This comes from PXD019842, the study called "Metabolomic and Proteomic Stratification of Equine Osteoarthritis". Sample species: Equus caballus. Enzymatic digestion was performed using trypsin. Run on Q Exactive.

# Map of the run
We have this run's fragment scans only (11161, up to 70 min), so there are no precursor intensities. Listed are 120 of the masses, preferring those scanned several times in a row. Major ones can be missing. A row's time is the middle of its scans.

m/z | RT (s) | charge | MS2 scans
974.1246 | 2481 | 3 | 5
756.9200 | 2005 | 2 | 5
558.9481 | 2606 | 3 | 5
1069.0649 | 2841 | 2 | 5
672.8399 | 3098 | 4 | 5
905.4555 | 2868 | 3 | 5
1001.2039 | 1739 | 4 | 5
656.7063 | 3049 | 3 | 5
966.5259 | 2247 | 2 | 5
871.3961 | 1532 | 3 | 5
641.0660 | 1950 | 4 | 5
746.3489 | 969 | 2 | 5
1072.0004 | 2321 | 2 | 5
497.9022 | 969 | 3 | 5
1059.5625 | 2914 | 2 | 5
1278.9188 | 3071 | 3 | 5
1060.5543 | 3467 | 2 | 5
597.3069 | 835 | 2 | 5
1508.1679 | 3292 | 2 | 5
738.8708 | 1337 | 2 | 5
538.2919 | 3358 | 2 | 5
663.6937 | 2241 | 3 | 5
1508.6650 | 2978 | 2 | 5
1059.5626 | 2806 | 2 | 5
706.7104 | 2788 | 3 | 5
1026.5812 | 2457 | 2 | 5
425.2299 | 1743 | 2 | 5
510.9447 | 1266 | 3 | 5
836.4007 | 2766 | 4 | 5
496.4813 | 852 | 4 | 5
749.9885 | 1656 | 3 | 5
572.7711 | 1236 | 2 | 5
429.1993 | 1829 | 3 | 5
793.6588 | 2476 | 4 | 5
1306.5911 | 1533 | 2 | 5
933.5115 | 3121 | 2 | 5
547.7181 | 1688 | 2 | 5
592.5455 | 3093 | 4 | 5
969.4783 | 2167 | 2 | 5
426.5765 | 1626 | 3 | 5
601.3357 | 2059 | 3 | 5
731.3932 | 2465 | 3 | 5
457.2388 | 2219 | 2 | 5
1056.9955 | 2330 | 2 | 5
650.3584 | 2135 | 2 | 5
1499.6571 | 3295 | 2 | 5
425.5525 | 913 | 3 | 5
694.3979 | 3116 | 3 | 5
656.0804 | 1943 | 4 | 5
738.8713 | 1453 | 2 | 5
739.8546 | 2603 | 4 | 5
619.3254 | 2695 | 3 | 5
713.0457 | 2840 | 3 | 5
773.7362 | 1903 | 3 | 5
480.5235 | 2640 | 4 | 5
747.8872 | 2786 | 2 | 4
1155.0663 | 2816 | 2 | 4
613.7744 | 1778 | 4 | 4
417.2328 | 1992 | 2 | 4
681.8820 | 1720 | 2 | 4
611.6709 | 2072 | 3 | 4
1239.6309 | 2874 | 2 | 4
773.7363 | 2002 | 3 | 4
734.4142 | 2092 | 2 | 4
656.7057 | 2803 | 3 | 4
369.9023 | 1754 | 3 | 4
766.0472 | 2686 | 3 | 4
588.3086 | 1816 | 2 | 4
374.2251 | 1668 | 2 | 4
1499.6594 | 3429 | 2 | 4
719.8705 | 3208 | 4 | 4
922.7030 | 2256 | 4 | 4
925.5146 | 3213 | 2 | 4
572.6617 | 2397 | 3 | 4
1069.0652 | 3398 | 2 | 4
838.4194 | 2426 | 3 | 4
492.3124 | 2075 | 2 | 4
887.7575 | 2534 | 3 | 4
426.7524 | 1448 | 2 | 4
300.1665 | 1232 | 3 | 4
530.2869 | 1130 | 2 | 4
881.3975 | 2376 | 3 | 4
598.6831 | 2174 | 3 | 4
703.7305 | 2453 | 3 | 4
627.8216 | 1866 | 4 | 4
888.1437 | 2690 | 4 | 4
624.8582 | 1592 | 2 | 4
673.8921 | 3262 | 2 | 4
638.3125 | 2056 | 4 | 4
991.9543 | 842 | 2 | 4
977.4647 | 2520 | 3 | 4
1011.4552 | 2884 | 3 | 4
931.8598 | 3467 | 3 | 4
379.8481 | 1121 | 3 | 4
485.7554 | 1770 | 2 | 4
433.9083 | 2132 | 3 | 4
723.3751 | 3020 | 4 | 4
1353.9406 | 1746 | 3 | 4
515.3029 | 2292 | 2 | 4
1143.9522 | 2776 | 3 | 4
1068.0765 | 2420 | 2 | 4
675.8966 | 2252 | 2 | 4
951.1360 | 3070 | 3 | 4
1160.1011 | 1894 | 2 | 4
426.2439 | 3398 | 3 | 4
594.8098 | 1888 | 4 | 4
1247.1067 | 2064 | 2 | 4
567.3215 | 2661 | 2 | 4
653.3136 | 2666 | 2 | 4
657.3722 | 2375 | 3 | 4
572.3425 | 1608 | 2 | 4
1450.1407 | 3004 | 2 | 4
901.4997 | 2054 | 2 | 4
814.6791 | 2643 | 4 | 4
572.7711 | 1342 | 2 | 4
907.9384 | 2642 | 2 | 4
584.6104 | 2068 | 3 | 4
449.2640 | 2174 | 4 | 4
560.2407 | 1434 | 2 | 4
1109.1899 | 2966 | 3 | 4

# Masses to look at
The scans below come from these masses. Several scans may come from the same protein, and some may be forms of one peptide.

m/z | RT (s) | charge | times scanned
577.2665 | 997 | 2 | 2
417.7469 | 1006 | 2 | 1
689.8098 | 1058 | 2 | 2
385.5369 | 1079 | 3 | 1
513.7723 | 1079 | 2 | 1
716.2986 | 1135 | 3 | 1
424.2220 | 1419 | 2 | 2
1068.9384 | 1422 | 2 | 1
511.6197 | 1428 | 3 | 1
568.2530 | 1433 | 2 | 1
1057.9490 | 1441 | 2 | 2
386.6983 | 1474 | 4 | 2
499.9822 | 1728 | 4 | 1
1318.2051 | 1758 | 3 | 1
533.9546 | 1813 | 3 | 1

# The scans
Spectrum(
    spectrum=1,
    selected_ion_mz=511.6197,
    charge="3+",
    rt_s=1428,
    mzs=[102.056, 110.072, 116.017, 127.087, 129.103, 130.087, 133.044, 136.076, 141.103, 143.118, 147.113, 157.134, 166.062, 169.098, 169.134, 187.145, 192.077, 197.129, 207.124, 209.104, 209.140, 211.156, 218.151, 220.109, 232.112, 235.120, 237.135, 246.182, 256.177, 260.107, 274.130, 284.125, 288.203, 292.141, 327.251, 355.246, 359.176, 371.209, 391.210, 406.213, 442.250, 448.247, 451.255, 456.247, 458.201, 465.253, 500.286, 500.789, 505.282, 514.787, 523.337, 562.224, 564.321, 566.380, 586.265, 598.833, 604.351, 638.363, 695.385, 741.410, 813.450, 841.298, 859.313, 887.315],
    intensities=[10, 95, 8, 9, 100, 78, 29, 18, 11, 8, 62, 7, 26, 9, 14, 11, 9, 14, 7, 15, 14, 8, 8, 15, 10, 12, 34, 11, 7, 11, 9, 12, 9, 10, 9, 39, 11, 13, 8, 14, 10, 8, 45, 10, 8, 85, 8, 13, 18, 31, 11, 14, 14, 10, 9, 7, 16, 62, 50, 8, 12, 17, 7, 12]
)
Assignments: 147.113: y1 +K; 246.182: y2 +V; 406.213: y3 +C[+57.0215]; 505.282: y4 +V; 604.351: y5 +V; 741.410: y6 +H; 371.209: y6++; 448.247: y8++ +GP; 256.177: b2 +RV; 355.246: b3 +V; 523.337: b5 +PA; 638.363: b6 +D; 695.385: b7 +G; 465.253: b9++ +PH; 514.787: b10++ +V; 564.321: b11++ +V; 129.103: y1-H2O; 130.087: y1-NH3; 456.247: b9-H2O++; 327.251: a3; 141.103: internal-PA-CO; 169.098: internal-PA; 169.134: internal-VP-CO; 197.129: internal-VP; 207.124: internal-PH-CO; 209.140: internal-HV-CO; 232.112: internal-VC[+57.0215]-CO; 235.120: internal-PH; 237.135: internal-HV; 260.107: internal-VC[+57.0215]; 284.125: internal-PAD; 292.141: internal-GPH; 359.176: internal-VVC[+57.0215]; 391.210: internal-GPHV; 110.072: immonium H; 133.044: immonium C(cam)
Best candidate: RVVPADGPHVVC[+57.0215]VK (fair)

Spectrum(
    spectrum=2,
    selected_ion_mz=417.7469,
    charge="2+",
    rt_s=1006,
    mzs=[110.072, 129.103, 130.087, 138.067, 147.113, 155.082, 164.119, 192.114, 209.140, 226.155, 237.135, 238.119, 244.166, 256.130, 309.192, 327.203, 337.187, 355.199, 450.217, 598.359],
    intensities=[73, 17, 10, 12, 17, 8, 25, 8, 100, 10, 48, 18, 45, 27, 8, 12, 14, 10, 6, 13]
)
Assignments: 147.113: y1 +K; 244.166: y2 +P; 598.359: y5 +EKP; 237.135: b2 +HV; 129.103: y1-H2O; 130.087: y1-NH3; 226.155: y2-H2O; 209.140: a2; 337.187: internal-EKP-H2O; 355.199: internal-EKP; 110.072: immonium H
Best candidate: HVEKPPK (good)

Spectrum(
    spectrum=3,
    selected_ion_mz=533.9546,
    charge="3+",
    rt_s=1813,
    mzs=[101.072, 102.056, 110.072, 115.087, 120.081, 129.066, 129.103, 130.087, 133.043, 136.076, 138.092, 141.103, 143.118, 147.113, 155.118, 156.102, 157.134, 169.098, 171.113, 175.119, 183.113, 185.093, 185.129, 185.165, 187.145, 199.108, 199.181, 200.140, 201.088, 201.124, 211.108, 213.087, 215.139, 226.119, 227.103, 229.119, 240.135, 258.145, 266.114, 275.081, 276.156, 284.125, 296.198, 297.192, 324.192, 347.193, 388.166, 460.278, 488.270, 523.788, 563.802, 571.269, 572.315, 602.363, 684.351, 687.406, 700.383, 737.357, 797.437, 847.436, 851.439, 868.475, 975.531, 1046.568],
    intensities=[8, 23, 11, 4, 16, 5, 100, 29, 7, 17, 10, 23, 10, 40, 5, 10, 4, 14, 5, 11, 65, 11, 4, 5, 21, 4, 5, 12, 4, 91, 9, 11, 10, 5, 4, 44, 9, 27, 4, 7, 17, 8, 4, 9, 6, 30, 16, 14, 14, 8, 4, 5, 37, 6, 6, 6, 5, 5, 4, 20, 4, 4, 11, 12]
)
Assignments: 147.113: y1 +K; 276.156: y2 +E; 347.193: y3 +A; 460.278: y4 +L; 687.406: y6 +NL; 847.436: y7 +C[+57.0215]; 975.531: y8 +K; 488.270: y8++; 1046.568: y9 +A; 523.788: y9++; 572.315: y10++ +P; 229.119: b2 +EV; 129.103: y1-H2O; 130.087: y1-NH3; 258.145: y2-H2O; 563.802: y10-NH3++; 211.108: b2-H2O; 324.192: b3-H2O; 102.056: a1; 201.124: a2; 141.103: internal-PA-CO; 157.134: internal-LA-CO; 169.098: internal-PA; 185.093: internal-DP-CO; 185.129: internal-LA; 200.140: internal-AK; 201.088: internal-AE; 213.087: internal-DP; 275.081: internal-C[+57.0215]N; 284.125: internal-DPA; 297.192: internal-PAK; 388.166: internal-C[+57.0215]NL; 571.269: internal-PAKC[+57.0215]N; 684.351: internal-PAKC[+57.0215]NL; 133.043: immonium C(cam)
Best candidate: EVIDPAKC[+57.0215]NLLAEK (firm)

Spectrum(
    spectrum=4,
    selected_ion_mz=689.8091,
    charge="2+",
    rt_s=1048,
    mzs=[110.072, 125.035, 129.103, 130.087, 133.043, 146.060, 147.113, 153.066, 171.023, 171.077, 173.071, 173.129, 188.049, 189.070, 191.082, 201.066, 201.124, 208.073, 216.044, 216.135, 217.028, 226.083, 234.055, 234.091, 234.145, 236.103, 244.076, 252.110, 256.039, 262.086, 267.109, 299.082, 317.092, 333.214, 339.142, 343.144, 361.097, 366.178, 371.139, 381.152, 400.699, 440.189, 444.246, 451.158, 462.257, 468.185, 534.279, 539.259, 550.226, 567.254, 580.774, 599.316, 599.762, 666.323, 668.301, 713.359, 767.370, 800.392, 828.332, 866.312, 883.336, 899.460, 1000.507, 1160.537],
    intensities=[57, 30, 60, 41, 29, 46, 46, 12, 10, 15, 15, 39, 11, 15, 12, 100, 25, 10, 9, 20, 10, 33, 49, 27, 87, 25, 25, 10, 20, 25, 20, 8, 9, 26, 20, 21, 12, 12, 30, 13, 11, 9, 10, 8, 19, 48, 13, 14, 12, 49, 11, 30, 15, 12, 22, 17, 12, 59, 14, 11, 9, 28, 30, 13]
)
Assignments: 147.113: y1 +K; 234.145: y2 +S; 333.214: y3 +V; 462.257: y4 +E; 599.316: y5 +H; 713.359: y6 +N; 800.392: y7 +S; 400.699: y7++; 899.460: y8 +V; 1000.507: y9 +T; 1160.537: y10 +C[+57.0215]; 580.774: y10++; 129.103: y1-H2O; 130.087: y1-NH3; 216.135: y2-H2O; 444.246: y4-H2O; 361.097: b2-H2O; 191.082: a1; 339.142: internal-SNH; 366.178: internal-HEV; 381.152: internal-NHE; 468.185: internal-SNHE; 110.072: immonium H; 133.043: immonium C(cam)
Best candidate: W[+31.9898]C[+57.0215]TVSNHEVSK (good)

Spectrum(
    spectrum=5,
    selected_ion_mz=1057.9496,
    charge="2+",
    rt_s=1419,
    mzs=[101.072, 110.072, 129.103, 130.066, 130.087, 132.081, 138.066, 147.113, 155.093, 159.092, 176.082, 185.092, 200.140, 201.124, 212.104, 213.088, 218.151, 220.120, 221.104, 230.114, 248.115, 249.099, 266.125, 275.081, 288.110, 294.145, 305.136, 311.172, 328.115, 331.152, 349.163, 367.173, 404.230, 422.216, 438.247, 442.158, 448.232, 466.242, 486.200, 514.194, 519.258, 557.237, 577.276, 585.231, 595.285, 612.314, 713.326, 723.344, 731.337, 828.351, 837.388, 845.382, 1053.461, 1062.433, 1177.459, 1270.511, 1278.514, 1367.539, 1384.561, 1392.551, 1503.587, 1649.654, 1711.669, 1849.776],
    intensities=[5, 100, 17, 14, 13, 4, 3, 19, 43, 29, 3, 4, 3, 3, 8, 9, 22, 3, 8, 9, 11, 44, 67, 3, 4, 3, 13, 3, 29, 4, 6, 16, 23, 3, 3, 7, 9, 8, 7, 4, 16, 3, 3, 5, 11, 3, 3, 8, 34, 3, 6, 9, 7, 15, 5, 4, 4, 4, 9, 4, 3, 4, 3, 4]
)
Assignments: 147.113: y1 +K; 218.151: y2 +A; 404.230: y3 +W; 519.258: y4 +D; 731.337: y6 +PD; 845.382: y7 +N; 1062.433: y9 +GC[+57.0215]; 1177.459: y10 +D; 1278.514: y11 +T; 1392.551: y12 +N; 1649.654: y14 +EQ; 1849.776: y16 +TV; 266.125: b2 +HQ; 367.173: b3 +T; 466.242: b4 +V; 595.285: b5 +E; 723.344: b6 +Q; 837.388: b7 +N; 1053.461: b9 +TD; 1270.511: b11 +GC[+57.0215]; 1384.561: b12 +N; 1711.669: b15 +PDD; 129.103: y1-H2O; 130.087: y1-NH3; 200.140: y2-H2O; 201.124: y2-NH3; 713.326: y6-H2O; 828.351: y7-NH3; 1503.587: y13-NH3; 248.115: b2-H2O; 249.099: b2-NH3; 349.163: b3-H2O; 448.232: b4-H2O; 577.276: b5-H2O; 1367.539: b12-NH3; 438.247: a4; 185.092: internal-PD-CO; 212.104: internal-NP; 213.088: internal-PD; 230.114: internal-QT; 275.081: internal-C[+57.0215]N; 328.115: internal-PDD; 442.158: internal-NPDD; 514.194: internal-PDDW; 585.231: internal-PDDWA; 101.072: immonium Q; 110.072: immonium H; 159.092: immonium W
Best candidate: HQTVEQNTDGC[+57.0215]NPDDWAK (firm)

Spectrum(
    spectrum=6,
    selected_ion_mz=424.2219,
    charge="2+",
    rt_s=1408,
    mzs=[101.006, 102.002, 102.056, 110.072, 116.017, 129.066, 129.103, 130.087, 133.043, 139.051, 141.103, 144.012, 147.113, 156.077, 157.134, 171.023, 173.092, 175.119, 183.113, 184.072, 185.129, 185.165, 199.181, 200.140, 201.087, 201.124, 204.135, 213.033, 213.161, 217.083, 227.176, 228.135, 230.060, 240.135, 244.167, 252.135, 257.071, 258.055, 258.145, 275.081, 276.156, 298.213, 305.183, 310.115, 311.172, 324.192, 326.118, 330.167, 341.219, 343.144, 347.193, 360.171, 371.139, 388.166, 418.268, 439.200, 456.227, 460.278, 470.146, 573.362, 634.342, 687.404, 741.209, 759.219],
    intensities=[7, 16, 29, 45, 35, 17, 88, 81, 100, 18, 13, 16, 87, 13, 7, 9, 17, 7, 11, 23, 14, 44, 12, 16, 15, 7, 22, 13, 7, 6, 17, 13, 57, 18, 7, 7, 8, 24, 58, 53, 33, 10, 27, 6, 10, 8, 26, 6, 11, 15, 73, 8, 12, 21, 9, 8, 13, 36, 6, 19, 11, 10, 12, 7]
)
Relative to scan 3, the neutral mass is about 752.41 Da lighter. The peaks in common include that scan's y1, y2, y3, y4 and y6.
Assignments: 147.113: y1 +K; 276.156: y2 +E; 347.193: y3 +A; 460.278: y4 +L; 573.362: y5 +L; 687.404: y6 +N; 275.081: b2 +C[+57.0215]N; 388.166: b3 +L; 129.103: y1-H2O; 130.087: y1-NH3; 258.145: y2-H2O; 330.167: y3-NH3; 257.071: b2-H2O; 258.055: b2-NH3; 371.139: b3-NH3; 133.043: a1; 360.171: a3; 157.134: internal-LA-CO; 173.092: internal-AE-CO; 185.129: internal-LA; 199.181: internal-LL-CO; 200.140: internal-NL-CO; 201.087: internal-AE; 227.176: internal-LL; 228.135: internal-NL; 298.213: internal-LLA; 341.219: internal-NLL; 102.056: immonium E
Best candidate: C[+57.0215]NLLAEK (firm)

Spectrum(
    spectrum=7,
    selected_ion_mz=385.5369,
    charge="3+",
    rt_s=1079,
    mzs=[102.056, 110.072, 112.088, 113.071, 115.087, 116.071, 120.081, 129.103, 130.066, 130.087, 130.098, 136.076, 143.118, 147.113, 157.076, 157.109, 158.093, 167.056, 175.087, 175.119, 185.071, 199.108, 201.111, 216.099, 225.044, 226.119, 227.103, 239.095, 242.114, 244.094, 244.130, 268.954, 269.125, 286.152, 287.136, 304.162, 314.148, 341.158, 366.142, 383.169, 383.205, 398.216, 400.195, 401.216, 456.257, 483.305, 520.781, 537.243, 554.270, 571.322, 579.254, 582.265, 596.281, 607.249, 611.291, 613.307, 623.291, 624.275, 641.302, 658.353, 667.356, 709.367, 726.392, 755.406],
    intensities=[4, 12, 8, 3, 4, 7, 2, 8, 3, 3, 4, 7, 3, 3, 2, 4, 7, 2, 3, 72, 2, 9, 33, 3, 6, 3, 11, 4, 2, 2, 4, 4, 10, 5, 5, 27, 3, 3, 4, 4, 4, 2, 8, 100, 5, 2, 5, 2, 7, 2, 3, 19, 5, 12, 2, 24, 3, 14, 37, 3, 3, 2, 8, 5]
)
Assignments: 175.119: y1 +R; 304.162: y2 +E; 401.216: y3 +P; 201.111: y3++; 571.322: y5 +GI; 658.353: y6 +S; 755.406: y7 +P; 456.257: y8++ +R; 520.781: y9++ +E; 244.094: b2 +NE; 400.195: b3 +R; 641.302: b6 +PSG; 157.109: y1-H2O; 158.093: y1-NH3; 286.152: y2-H2O; 287.136: y2-NH3; 383.205: y3-H2O; 383.169: b3-NH3; 623.291: b6-H2O; 624.275: b6-NH3; 216.099: a2; 613.307: a6; 199.108: internal-PE-CO; 227.103: internal-PE; 242.114: internal-PSG; 398.216: internal-RPSG; 102.056: immonium E; 112.088: immonium R-NH3
Best candidate: NERPSGIPER (firm)

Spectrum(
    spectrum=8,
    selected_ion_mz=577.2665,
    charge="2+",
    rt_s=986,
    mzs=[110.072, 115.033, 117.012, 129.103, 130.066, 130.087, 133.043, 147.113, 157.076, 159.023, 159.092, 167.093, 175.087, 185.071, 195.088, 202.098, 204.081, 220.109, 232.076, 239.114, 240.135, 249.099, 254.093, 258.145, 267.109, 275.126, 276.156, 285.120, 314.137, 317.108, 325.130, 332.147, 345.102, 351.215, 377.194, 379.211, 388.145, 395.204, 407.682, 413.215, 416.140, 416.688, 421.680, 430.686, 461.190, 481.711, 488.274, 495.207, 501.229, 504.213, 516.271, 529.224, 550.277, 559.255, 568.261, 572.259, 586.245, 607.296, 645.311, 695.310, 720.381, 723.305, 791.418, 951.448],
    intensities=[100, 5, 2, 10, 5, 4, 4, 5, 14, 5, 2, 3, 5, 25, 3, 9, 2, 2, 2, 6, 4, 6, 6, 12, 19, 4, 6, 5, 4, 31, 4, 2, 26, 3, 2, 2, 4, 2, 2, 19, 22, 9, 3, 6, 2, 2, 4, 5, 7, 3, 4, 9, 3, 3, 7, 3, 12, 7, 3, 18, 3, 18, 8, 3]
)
Assignments: 147.113: y1 +K; 276.156: y2 +E; 413.215: y3 +H; 550.277: y4 +H; 607.296: y5 +G; 720.381: y6 +I; 791.418: y7 +A; 951.448: y8 +C[+57.0215]; 504.213: b8++; 129.103: y1-H2O; 130.087: y1-NH3; 258.145: y2-H2O; 395.204: y3-H2O; 345.102: b2-H2O; 416.140: b3-H2O; 529.224: b4-H2O; 586.245: b5-H2O; 723.305: b6-H2O; 430.686: b7-H2O++; 495.207: b8-H2O++; 175.087: a1; 568.261: precursor-H2O++; 167.093: internal-GH-CO; 195.088: internal-GH; 204.081: internal-C[+57.0215]A-CO; 232.076: internal-C[+57.0215]A; 239.114: internal-HE-CO; 249.099: internal-HE-H2O; 267.109: internal-HE; 275.126: internal-HH; 332.147: internal-GHH; 379.211: internal-AIGH; 461.190: internal-GHHE; 110.072: immonium H; 133.043: immonium C(cam); 159.092: immonium W
Best candidate: W[+15.9949]C[+57.0215]AIGHHEK (good)

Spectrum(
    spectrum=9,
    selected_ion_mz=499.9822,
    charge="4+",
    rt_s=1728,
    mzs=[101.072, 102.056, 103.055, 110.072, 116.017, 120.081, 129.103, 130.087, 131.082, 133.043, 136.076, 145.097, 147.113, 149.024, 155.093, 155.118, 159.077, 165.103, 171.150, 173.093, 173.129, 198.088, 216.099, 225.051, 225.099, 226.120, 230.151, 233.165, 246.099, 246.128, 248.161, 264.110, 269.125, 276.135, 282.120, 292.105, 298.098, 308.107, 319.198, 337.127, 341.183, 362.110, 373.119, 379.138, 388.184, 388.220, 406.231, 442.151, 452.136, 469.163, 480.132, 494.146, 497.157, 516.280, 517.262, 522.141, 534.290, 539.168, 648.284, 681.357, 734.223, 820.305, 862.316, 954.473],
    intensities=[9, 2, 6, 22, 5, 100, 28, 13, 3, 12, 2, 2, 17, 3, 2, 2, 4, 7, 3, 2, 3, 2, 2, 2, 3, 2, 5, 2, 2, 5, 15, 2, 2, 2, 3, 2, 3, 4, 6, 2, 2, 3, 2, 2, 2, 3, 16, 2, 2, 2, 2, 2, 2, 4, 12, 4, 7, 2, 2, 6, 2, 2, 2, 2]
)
Assignments: 147.113: y1 +K; 248.161: y2 +T; 319.198: y3 +A; 406.231: y4 +S; 534.290: y5 +Q; 681.357: y6 +F; 341.183: y6++; 954.473: y8 +C[+57.0215]L; 129.103: y1-H2O; 130.087: y1-NH3; 230.151: y2-H2O; 388.220: y4-H2O; 516.280: y5-H2O; 517.262: y5-NH3; 379.138: b4-NH3; 539.168: b5-NH3; 131.082: internal-SA-CO; 145.097: internal-AT-CO; 159.077: internal-SA; 173.093: internal-AT; 198.088: internal-QS-H2O; 216.099: internal-QS; 225.099: internal-SH; 264.110: internal-GSH-H2O; 276.135: internal-FQ; 282.120: internal-GSH; 298.098: internal-HC[+57.0215]; 308.107: internal-FC[+57.0215]; 373.119: internal-C[+57.0215]PD; 388.184: internal-QSAT; 442.151: internal-GSHC[+57.0215]; 648.284: internal-PDKFC[+57.0215]; 101.072: immonium Q; 110.072: immonium H; 120.081: immonium F; 133.043: immonium C(cam)
Best candidate: NGSHC[+57.0215]PDKFC[+57.0215]LFQSATK (good)

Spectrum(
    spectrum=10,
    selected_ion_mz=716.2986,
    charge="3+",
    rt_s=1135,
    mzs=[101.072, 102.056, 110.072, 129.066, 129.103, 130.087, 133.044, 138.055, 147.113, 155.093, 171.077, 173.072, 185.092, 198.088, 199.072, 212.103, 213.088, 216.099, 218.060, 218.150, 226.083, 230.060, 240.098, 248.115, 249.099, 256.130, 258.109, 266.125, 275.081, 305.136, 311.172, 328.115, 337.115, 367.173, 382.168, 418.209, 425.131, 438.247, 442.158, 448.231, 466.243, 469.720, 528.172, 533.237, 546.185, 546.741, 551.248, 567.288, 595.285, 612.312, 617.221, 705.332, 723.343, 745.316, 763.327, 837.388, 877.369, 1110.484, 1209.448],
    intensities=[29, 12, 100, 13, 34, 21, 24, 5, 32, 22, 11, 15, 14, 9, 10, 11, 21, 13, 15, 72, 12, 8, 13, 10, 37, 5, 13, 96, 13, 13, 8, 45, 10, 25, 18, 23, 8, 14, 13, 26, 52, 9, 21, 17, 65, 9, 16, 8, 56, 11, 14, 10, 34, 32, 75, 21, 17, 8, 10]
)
Relative to scan 5, the neutral mass is about 31.99 Da heavier. Shared peaks include scan 5's b2, b3, b4, b5, b6, b7, y1 and y2. Shifted by that mass: scan 5's y4 to 551.248, y6 to 763.327, y7 to 877.369, y10 to 1209.448.
Assignments: 147.113: y1 +K; 218.150: y2 +A; 551.248: y4 +DW[+31.9898]; 763.327: y6 +PD; 382.168: y6++; 877.369: y7 +N; 1209.448: y10 +DGC[+57.0215]; 266.125: b2 +HQ; 367.173: b3 +T; 466.243: b4 +V; 595.285: b5 +E; 723.343: b6 +Q; 837.388: b7 +N; 469.720: b8++ +T; 1110.484: b10 +DG; 129.103: y1-H2O; 130.087: y1-NH3; 418.209: y3-H2O; 533.237: y4-H2O; 745.316: y6-H2O; 248.115: b2-H2O; 249.099: b2-NH3; 448.231: b4-H2O; 705.332: b6-H2O; 546.741: b10-H2O++; 438.247: a4; 567.288: a5; 185.092: internal-PD-CO; 198.088: internal-NT-H2O; 212.103: internal-NP; 213.088: internal-PD; 216.099: internal-NT; 218.060: internal-GC[+57.0215]; 240.098: internal-EQ-H2O; 258.109: internal-EQ; 275.081: internal-C[+57.0215]N; 328.115: internal-PDD; 442.158: internal-NPDD; 546.185: internal-PDDW[+31.9898]; 617.221: internal-PDDW[+31.9898]A; 101.072: immonium Q; 102.056: immonium E; 110.072: immonium H; 133.044: immonium C(cam)
Best candidate: HQTVEQNTDGC[+57.0215]NPDDW[+31.9898]AK (good)

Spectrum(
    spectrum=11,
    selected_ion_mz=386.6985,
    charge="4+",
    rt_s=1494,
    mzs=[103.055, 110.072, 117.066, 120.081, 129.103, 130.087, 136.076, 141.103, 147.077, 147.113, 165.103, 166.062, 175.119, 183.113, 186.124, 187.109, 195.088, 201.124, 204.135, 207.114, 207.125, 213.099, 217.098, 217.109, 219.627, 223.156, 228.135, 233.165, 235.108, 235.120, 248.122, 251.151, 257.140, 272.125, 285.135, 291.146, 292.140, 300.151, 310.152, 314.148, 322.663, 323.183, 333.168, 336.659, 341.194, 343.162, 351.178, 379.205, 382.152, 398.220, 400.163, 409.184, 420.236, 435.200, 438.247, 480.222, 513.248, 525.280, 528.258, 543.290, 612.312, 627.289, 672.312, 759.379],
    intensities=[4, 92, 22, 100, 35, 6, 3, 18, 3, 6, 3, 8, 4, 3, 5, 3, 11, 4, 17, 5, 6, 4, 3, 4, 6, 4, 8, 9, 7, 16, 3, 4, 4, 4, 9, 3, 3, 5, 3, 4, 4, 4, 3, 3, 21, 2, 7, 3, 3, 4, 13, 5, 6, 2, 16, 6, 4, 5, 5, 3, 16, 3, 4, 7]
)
Assignments: 147.113: y1 +K; 204.135: y2 +G; 341.194: y3 +H; 438.247: y4 +P; 219.627: y4++; 525.280: y5 +S; 612.312: y6 +S; 759.379: y7 +F; 672.312: b5; 336.659: b5++; 129.103: y1-H2O; 130.087: y1-NH3; 186.124: y2-H2O; 187.109: y2-NH3; 323.183: y3-H2O; 420.236: y4-H2O; 117.066: a1; 195.088: internal-HG; 207.114: internal-FS-CO; 207.125: internal-PH-CO; 217.098: internal-FS-H2O; 223.156: internal-HL-CO; 235.108: internal-FS; 235.120: internal-PH; 251.151: internal-HL; 257.140: internal-FH-CO; 272.125: internal-SSP; 285.135: internal-FH; 292.140: internal-PHG; 398.220: internal-FHL; 400.163: internal-DFH; 409.184: internal-SSPH; 513.248: internal-DFHL; 528.258: internal-KDFH; 110.072: immonium H; 120.081: immonium F
Best candidate: [+57.0215]-SKDFHLFSSPHGK (tentative); SKDFH[+57.0215]LFSSPHGK (speculative); SK[+57.0215]DFHLFSSPHGK (speculative)
The doubt is over which residue is modified.

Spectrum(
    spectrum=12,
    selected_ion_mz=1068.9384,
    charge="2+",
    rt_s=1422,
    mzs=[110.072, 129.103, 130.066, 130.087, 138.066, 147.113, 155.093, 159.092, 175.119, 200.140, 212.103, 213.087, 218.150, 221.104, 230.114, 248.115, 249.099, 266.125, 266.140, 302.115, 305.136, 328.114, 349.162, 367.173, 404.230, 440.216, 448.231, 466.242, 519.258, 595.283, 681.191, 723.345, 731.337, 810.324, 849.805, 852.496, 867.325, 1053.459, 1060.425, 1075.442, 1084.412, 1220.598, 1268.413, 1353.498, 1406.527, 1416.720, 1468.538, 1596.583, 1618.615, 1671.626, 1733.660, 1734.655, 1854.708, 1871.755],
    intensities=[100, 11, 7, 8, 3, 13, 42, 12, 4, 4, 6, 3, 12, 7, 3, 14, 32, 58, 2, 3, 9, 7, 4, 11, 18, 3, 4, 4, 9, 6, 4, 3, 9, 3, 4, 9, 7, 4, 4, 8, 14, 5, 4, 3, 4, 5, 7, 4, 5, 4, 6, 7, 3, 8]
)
Against scan 5, the neutral mass is about 21.98 Da heavier. The peaks in common include scan 5's b4, b5, b6, y1, y2, y3, y4 and y6. Moved by the same mass: that scan's b9 to 1075.442, b12 to 1406.527, b15 to 1733.660, y14 to 1671.626, y16 to 1871.755.
Assignments: 147.113: y1 +K; 218.150: y2 +A; 404.230: y3 +W; 519.258: y4 +D; 731.337: y6 +PD; 1671.626: y14; 1871.755: y16 +TV; 266.125: b2 +HQ; 367.173: b3 +T; 466.242: b4 +V; 595.283: b5 +E; 723.345: b6 +Q; 1075.442: b9 +NTD[+21.9819]; 1406.527: b12 +GC[+57.0215]N; 1618.615: b14 +PD; 1733.660: b15 +D; 867.325: b15++; 129.103: y1-H2O; 130.087: y1-NH3; 200.140: y2-H2O; 248.115: b2-H2O; 249.099: b2-NH3; 349.162: b3-H2O; 448.231: b4-H2O; 1060.425: precursor-NH3++; 212.103: internal-NP; 213.087: internal-PD; 230.114: internal-QT; 302.115: internal-DW; 328.114: internal-PDD; 110.072: immonium H; 159.092: immonium W; 1734.655: b15 M+1
Best candidate: HQTVEQNTDGC[+57.0215]NPDDWAK with a sodium ion in place of a proton (+21.982 Da) (unlocalised) (good)

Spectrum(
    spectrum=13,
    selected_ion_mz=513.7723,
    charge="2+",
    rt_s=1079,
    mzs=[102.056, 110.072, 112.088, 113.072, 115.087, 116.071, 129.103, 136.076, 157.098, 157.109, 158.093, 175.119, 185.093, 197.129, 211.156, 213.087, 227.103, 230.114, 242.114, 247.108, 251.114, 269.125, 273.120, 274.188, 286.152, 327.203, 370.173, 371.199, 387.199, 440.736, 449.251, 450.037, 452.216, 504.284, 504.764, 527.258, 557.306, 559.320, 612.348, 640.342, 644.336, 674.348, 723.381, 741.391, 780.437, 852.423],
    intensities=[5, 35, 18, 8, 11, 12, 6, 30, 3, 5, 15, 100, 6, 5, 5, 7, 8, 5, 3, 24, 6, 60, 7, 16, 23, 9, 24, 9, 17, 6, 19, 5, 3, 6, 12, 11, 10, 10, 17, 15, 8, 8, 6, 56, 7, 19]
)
Assignments: 175.119: y1 +R; 387.199: y3 +PD; 557.306: y5 +GI; 644.336: y6 +S; 741.391: y7 +P; 371.199: y7++; 449.251: y8++ +R; 286.152: b2 +ER; 527.258: b5 +PSG; 640.342: b6 +I; 852.423: b8 +PD; 157.109: y1-H2O; 158.093: y1-NH3; 273.120: y2-NH3; 370.173: y3-NH3; 723.381: y7-H2O; 440.736: y8-NH3++; 269.125: b2-NH3; 102.056: a1; 612.348: a6; 504.764: precursor-H2O++; 157.098: internal-PS-CO; 185.093: internal-PS; 213.087: internal-PD; 242.114: internal-PSG; 112.088: immonium R-NH3
Best candidate: ERPSGIPDR (firm)

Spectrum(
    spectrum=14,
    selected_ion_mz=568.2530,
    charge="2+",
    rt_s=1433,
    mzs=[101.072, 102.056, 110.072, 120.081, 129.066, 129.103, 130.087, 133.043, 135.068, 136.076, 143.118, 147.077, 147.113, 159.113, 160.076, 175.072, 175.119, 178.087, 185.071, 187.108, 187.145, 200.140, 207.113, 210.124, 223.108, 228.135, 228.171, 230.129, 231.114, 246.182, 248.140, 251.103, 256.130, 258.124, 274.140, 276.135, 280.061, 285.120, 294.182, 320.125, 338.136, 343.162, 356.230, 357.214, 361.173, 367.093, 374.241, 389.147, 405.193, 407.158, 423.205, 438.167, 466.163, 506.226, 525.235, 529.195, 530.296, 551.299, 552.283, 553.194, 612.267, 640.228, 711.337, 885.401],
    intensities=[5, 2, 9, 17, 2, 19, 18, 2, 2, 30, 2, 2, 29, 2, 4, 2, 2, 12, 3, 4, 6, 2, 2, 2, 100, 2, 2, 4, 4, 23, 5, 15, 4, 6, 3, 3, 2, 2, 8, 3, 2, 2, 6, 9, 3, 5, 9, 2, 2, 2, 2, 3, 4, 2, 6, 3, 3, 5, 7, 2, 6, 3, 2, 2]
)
Assignments: 147.113: y1 +K; 246.182: y2 +V; 374.241: y3 +Q; 525.235: y4 +C[+47.9847]; 612.267: y5 +S; 711.337: y6 +V; 885.401: y8 +SS; 251.103: b2 +SY; 338.136: b3 +S; 129.103: y1-H2O; 130.087: y1-NH3; 228.171: y2-H2O; 356.230: y3-H2O; 357.214: y3-NH3; 320.125: b3-H2O; 407.158: b4-H2O; 506.226: b5-H2O; 223.108: a2; 147.077: internal-SS-CO; 159.113: internal-SV-CO; 175.072: internal-SS; 187.108: internal-SV; 200.140: internal-QV-CO; 228.135: internal-QV; 256.130: internal-SSV-H2O; 274.140: internal-SSV; 280.061: internal-C[+47.9847]Q; 361.173: internal-SSVS; 367.093: internal-SC[+47.9847]Q; 466.163: internal-VSC[+47.9847]Q; 101.072: immonium Q; 136.076: immonium Y
Best candidate: SYSSVSC[+47.9847]QVK (good)

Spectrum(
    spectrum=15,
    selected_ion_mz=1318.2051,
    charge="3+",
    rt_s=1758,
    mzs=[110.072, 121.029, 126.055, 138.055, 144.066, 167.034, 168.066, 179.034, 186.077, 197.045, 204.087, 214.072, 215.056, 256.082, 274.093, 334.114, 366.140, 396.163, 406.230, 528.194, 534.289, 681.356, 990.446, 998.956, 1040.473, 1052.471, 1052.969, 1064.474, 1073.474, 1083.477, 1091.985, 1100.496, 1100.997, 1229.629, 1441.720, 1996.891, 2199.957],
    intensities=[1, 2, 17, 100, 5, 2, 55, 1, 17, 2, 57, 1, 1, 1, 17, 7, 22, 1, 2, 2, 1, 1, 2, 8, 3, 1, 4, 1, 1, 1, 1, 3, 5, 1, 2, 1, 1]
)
Assignments: 406.230: y4; 534.289: y5 +Q; 681.356: y6 +F; 1229.629: y10; 1441.720: y12 +PD; 396.163: b4; 138.055: HexNAc fragment oxonium; 144.066: HexNAc fragment oxonium; 168.066: HexNAc-2H2O oxonium; 186.077: HexNAc-H2O oxonium; 204.087: HexNAc oxonium; 366.140: HexHexNAc oxonium; 528.194: Hex2HexNAc oxonium; 998.956: Y0++; 1100.496: Y1++; 1996.891: Y0; 110.072: immonium H; 1100.997: Y1++ M+1
Best candidate: NGSHC[+57.0215]PDKFC[+57.0215]LFQSATK plus an N-glycan near 1956 Da; its composition is open (good)

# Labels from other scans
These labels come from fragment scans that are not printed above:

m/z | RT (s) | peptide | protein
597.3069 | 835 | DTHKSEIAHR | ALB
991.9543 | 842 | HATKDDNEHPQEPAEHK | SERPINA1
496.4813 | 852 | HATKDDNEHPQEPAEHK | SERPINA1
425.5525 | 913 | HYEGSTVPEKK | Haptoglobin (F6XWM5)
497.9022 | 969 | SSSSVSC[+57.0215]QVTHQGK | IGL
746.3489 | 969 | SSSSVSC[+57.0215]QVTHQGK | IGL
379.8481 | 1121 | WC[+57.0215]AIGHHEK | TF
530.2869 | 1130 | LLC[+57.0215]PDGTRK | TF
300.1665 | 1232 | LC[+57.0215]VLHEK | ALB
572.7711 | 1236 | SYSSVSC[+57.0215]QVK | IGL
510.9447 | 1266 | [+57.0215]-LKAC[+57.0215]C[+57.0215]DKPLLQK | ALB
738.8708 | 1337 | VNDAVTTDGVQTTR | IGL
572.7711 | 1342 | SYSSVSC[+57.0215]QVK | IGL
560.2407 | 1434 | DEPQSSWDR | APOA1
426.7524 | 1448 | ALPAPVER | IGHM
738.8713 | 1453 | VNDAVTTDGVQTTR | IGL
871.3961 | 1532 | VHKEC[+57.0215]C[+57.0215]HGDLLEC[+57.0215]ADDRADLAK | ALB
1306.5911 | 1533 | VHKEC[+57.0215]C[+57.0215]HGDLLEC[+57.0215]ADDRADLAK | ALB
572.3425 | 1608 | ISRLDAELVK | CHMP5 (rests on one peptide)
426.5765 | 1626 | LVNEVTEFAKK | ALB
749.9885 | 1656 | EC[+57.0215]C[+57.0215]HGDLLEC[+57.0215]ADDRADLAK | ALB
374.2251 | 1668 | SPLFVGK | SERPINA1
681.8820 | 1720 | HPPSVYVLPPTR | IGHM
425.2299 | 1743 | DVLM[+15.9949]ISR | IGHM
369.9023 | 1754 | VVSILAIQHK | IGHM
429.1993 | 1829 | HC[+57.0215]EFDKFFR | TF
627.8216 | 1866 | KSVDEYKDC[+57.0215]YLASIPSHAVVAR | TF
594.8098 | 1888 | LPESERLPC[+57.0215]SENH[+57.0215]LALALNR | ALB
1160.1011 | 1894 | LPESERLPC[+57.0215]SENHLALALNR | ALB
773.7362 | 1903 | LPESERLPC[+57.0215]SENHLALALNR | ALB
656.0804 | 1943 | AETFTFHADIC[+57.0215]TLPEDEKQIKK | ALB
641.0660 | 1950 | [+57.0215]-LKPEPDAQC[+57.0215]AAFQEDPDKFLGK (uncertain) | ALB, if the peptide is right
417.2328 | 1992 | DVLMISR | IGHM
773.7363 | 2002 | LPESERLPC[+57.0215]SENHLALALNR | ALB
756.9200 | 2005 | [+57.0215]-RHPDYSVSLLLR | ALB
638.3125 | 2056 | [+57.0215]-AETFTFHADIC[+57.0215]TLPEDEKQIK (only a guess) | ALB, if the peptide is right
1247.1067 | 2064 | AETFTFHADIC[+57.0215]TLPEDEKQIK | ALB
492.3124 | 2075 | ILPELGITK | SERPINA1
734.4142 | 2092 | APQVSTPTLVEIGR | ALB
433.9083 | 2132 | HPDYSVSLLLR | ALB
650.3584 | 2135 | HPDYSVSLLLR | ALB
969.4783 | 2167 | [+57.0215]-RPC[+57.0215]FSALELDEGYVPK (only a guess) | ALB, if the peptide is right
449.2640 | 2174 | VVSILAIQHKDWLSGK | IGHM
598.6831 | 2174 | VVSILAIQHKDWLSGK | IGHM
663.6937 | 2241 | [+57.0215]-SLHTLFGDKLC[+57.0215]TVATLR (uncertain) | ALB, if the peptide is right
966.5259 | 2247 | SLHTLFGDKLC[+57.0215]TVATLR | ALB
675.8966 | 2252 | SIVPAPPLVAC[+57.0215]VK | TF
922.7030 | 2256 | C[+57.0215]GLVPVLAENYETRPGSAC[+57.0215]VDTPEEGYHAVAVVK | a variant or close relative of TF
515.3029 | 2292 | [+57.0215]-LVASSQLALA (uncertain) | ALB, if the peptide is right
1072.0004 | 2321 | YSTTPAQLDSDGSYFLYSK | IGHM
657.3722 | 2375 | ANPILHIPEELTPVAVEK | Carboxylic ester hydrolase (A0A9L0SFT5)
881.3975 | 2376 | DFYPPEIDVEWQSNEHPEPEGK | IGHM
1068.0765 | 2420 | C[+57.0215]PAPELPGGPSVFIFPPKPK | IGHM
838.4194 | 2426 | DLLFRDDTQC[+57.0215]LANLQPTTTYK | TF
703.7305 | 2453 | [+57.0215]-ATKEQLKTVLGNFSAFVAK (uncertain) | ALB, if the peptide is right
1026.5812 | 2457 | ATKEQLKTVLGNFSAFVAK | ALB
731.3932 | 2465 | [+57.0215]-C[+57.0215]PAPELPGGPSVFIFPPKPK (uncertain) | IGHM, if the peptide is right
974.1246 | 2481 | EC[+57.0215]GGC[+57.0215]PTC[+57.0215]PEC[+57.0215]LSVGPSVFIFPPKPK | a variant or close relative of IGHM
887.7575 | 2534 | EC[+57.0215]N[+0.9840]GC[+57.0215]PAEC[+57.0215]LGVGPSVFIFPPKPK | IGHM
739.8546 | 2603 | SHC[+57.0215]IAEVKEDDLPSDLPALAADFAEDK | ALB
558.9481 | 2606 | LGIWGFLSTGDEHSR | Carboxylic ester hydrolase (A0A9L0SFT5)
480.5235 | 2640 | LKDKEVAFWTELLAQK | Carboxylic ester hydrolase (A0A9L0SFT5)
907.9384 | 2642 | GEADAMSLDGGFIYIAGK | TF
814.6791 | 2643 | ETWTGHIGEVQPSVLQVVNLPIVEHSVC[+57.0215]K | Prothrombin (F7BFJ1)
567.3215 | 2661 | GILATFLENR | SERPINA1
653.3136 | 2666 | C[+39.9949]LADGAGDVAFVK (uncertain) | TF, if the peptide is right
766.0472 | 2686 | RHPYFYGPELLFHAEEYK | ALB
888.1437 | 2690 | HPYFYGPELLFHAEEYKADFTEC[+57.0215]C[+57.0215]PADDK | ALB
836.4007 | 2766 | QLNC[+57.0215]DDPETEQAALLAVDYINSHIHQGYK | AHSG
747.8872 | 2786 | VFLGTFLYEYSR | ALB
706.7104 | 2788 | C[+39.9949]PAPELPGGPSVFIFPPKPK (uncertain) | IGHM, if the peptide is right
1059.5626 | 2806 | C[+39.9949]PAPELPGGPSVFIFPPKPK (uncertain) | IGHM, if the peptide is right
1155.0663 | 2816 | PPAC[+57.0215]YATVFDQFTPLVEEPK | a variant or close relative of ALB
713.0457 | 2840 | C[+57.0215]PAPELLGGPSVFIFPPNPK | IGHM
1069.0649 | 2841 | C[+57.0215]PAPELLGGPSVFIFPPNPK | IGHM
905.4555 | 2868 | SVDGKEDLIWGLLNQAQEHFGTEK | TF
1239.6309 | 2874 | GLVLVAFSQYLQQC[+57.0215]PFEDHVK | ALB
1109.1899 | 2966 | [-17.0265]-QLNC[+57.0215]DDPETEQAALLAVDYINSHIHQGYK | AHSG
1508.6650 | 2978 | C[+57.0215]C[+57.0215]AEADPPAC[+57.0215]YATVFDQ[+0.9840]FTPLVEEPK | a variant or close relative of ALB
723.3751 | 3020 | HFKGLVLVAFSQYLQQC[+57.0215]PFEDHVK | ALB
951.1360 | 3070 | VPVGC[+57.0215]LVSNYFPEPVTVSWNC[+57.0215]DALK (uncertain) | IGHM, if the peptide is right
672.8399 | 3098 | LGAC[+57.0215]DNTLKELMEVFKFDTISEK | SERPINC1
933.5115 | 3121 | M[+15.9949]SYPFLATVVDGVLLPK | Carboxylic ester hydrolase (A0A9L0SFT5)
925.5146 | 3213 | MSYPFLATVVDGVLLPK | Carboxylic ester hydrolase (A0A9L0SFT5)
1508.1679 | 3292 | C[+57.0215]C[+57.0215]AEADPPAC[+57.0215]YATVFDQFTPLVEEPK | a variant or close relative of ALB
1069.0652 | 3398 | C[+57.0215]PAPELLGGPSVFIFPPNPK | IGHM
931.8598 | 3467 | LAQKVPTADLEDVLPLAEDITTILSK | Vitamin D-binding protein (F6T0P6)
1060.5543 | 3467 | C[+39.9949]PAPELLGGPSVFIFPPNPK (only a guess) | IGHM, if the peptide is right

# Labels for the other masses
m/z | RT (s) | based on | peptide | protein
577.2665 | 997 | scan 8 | W[+15.9949]C[+57.0215]AIGHHEK | TF
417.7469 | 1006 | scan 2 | HVEKPPK | AHSG
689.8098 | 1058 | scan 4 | W[+31.9898]C[+57.0215]TVSNHEVSK | TF
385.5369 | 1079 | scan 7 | NERPSGIPER | a variant or close relative of IGL
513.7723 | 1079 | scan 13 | ERPSGIPDR | a variant or close relative of IGL
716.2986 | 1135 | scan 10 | HQTVEQNTDGC[+57.0215]NPDDW[+31.9898]AK | a variant or close relative of TF
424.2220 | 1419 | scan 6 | C[+57.0215]NLLAEK | AHSG
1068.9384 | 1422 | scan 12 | HQTVEQNTDGC[+57.0215]NPDDWAK, carrying a sodium ion in place of a proton (+21.982 Da) at an undetermined site | a variant or close relative of TF
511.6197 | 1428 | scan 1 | RVVPADGPHVVC[+57.0215]VK (uncertain) | -
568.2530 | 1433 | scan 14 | SYSSVSC[+47.9847]QVK | IGL
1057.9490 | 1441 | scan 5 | HQTVEQNTDGC[+57.0215]NPDDWAK | a variant or close relative of TF
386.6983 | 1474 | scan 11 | [+57.0215]-SKDFHLFSSPHGK (only a guess) | TF, if the peptide is right
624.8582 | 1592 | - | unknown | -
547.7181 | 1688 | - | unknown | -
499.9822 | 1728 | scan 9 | NGSHC[+57.0215]PDKFC[+57.0215]LFQSATK | TF
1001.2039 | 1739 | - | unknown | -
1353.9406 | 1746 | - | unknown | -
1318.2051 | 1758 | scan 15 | NGSHC[+57.0215]PDKFC[+57.0215]LFQSATK plus an N-glycan near 1956 Da; its composition is open | TF
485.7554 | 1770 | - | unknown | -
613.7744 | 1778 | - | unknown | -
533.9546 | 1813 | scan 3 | EVIDPAKC[+57.0215]NLLAEK | AHSG
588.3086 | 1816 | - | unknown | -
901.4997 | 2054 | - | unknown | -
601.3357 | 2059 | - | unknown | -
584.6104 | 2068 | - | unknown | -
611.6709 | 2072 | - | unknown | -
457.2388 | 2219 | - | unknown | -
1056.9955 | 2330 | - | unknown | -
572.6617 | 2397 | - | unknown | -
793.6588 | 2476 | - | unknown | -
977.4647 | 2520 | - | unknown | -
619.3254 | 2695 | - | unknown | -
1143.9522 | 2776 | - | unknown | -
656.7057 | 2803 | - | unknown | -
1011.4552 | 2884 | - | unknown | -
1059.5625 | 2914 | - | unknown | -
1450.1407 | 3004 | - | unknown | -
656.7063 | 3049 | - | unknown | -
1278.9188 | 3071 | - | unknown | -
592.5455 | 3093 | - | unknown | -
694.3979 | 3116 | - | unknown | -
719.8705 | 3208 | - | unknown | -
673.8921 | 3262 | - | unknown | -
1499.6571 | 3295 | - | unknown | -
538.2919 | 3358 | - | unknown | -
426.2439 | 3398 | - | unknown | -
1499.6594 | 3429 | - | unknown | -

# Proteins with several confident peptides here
- Scans 2, 3 and 6: 3 peptides of Alpha-2-HS-glycoprotein (AHSG, A0A5F5Q0V8). These scans cover residues 211-224 and 331-337 of its 363 residues.
- Scans 4, 5, 8, 9, 10, 12 and 15: 4 peptides of Serotransferrin (TF, P27425) or of its close relatives. Scan 11 may belong here too.
- Scans 7, 13 and 14: 3 peptides of Immmunoglobulin lambda light chain variable region (IGL, A0A0A1E6K4) or of its close relatives.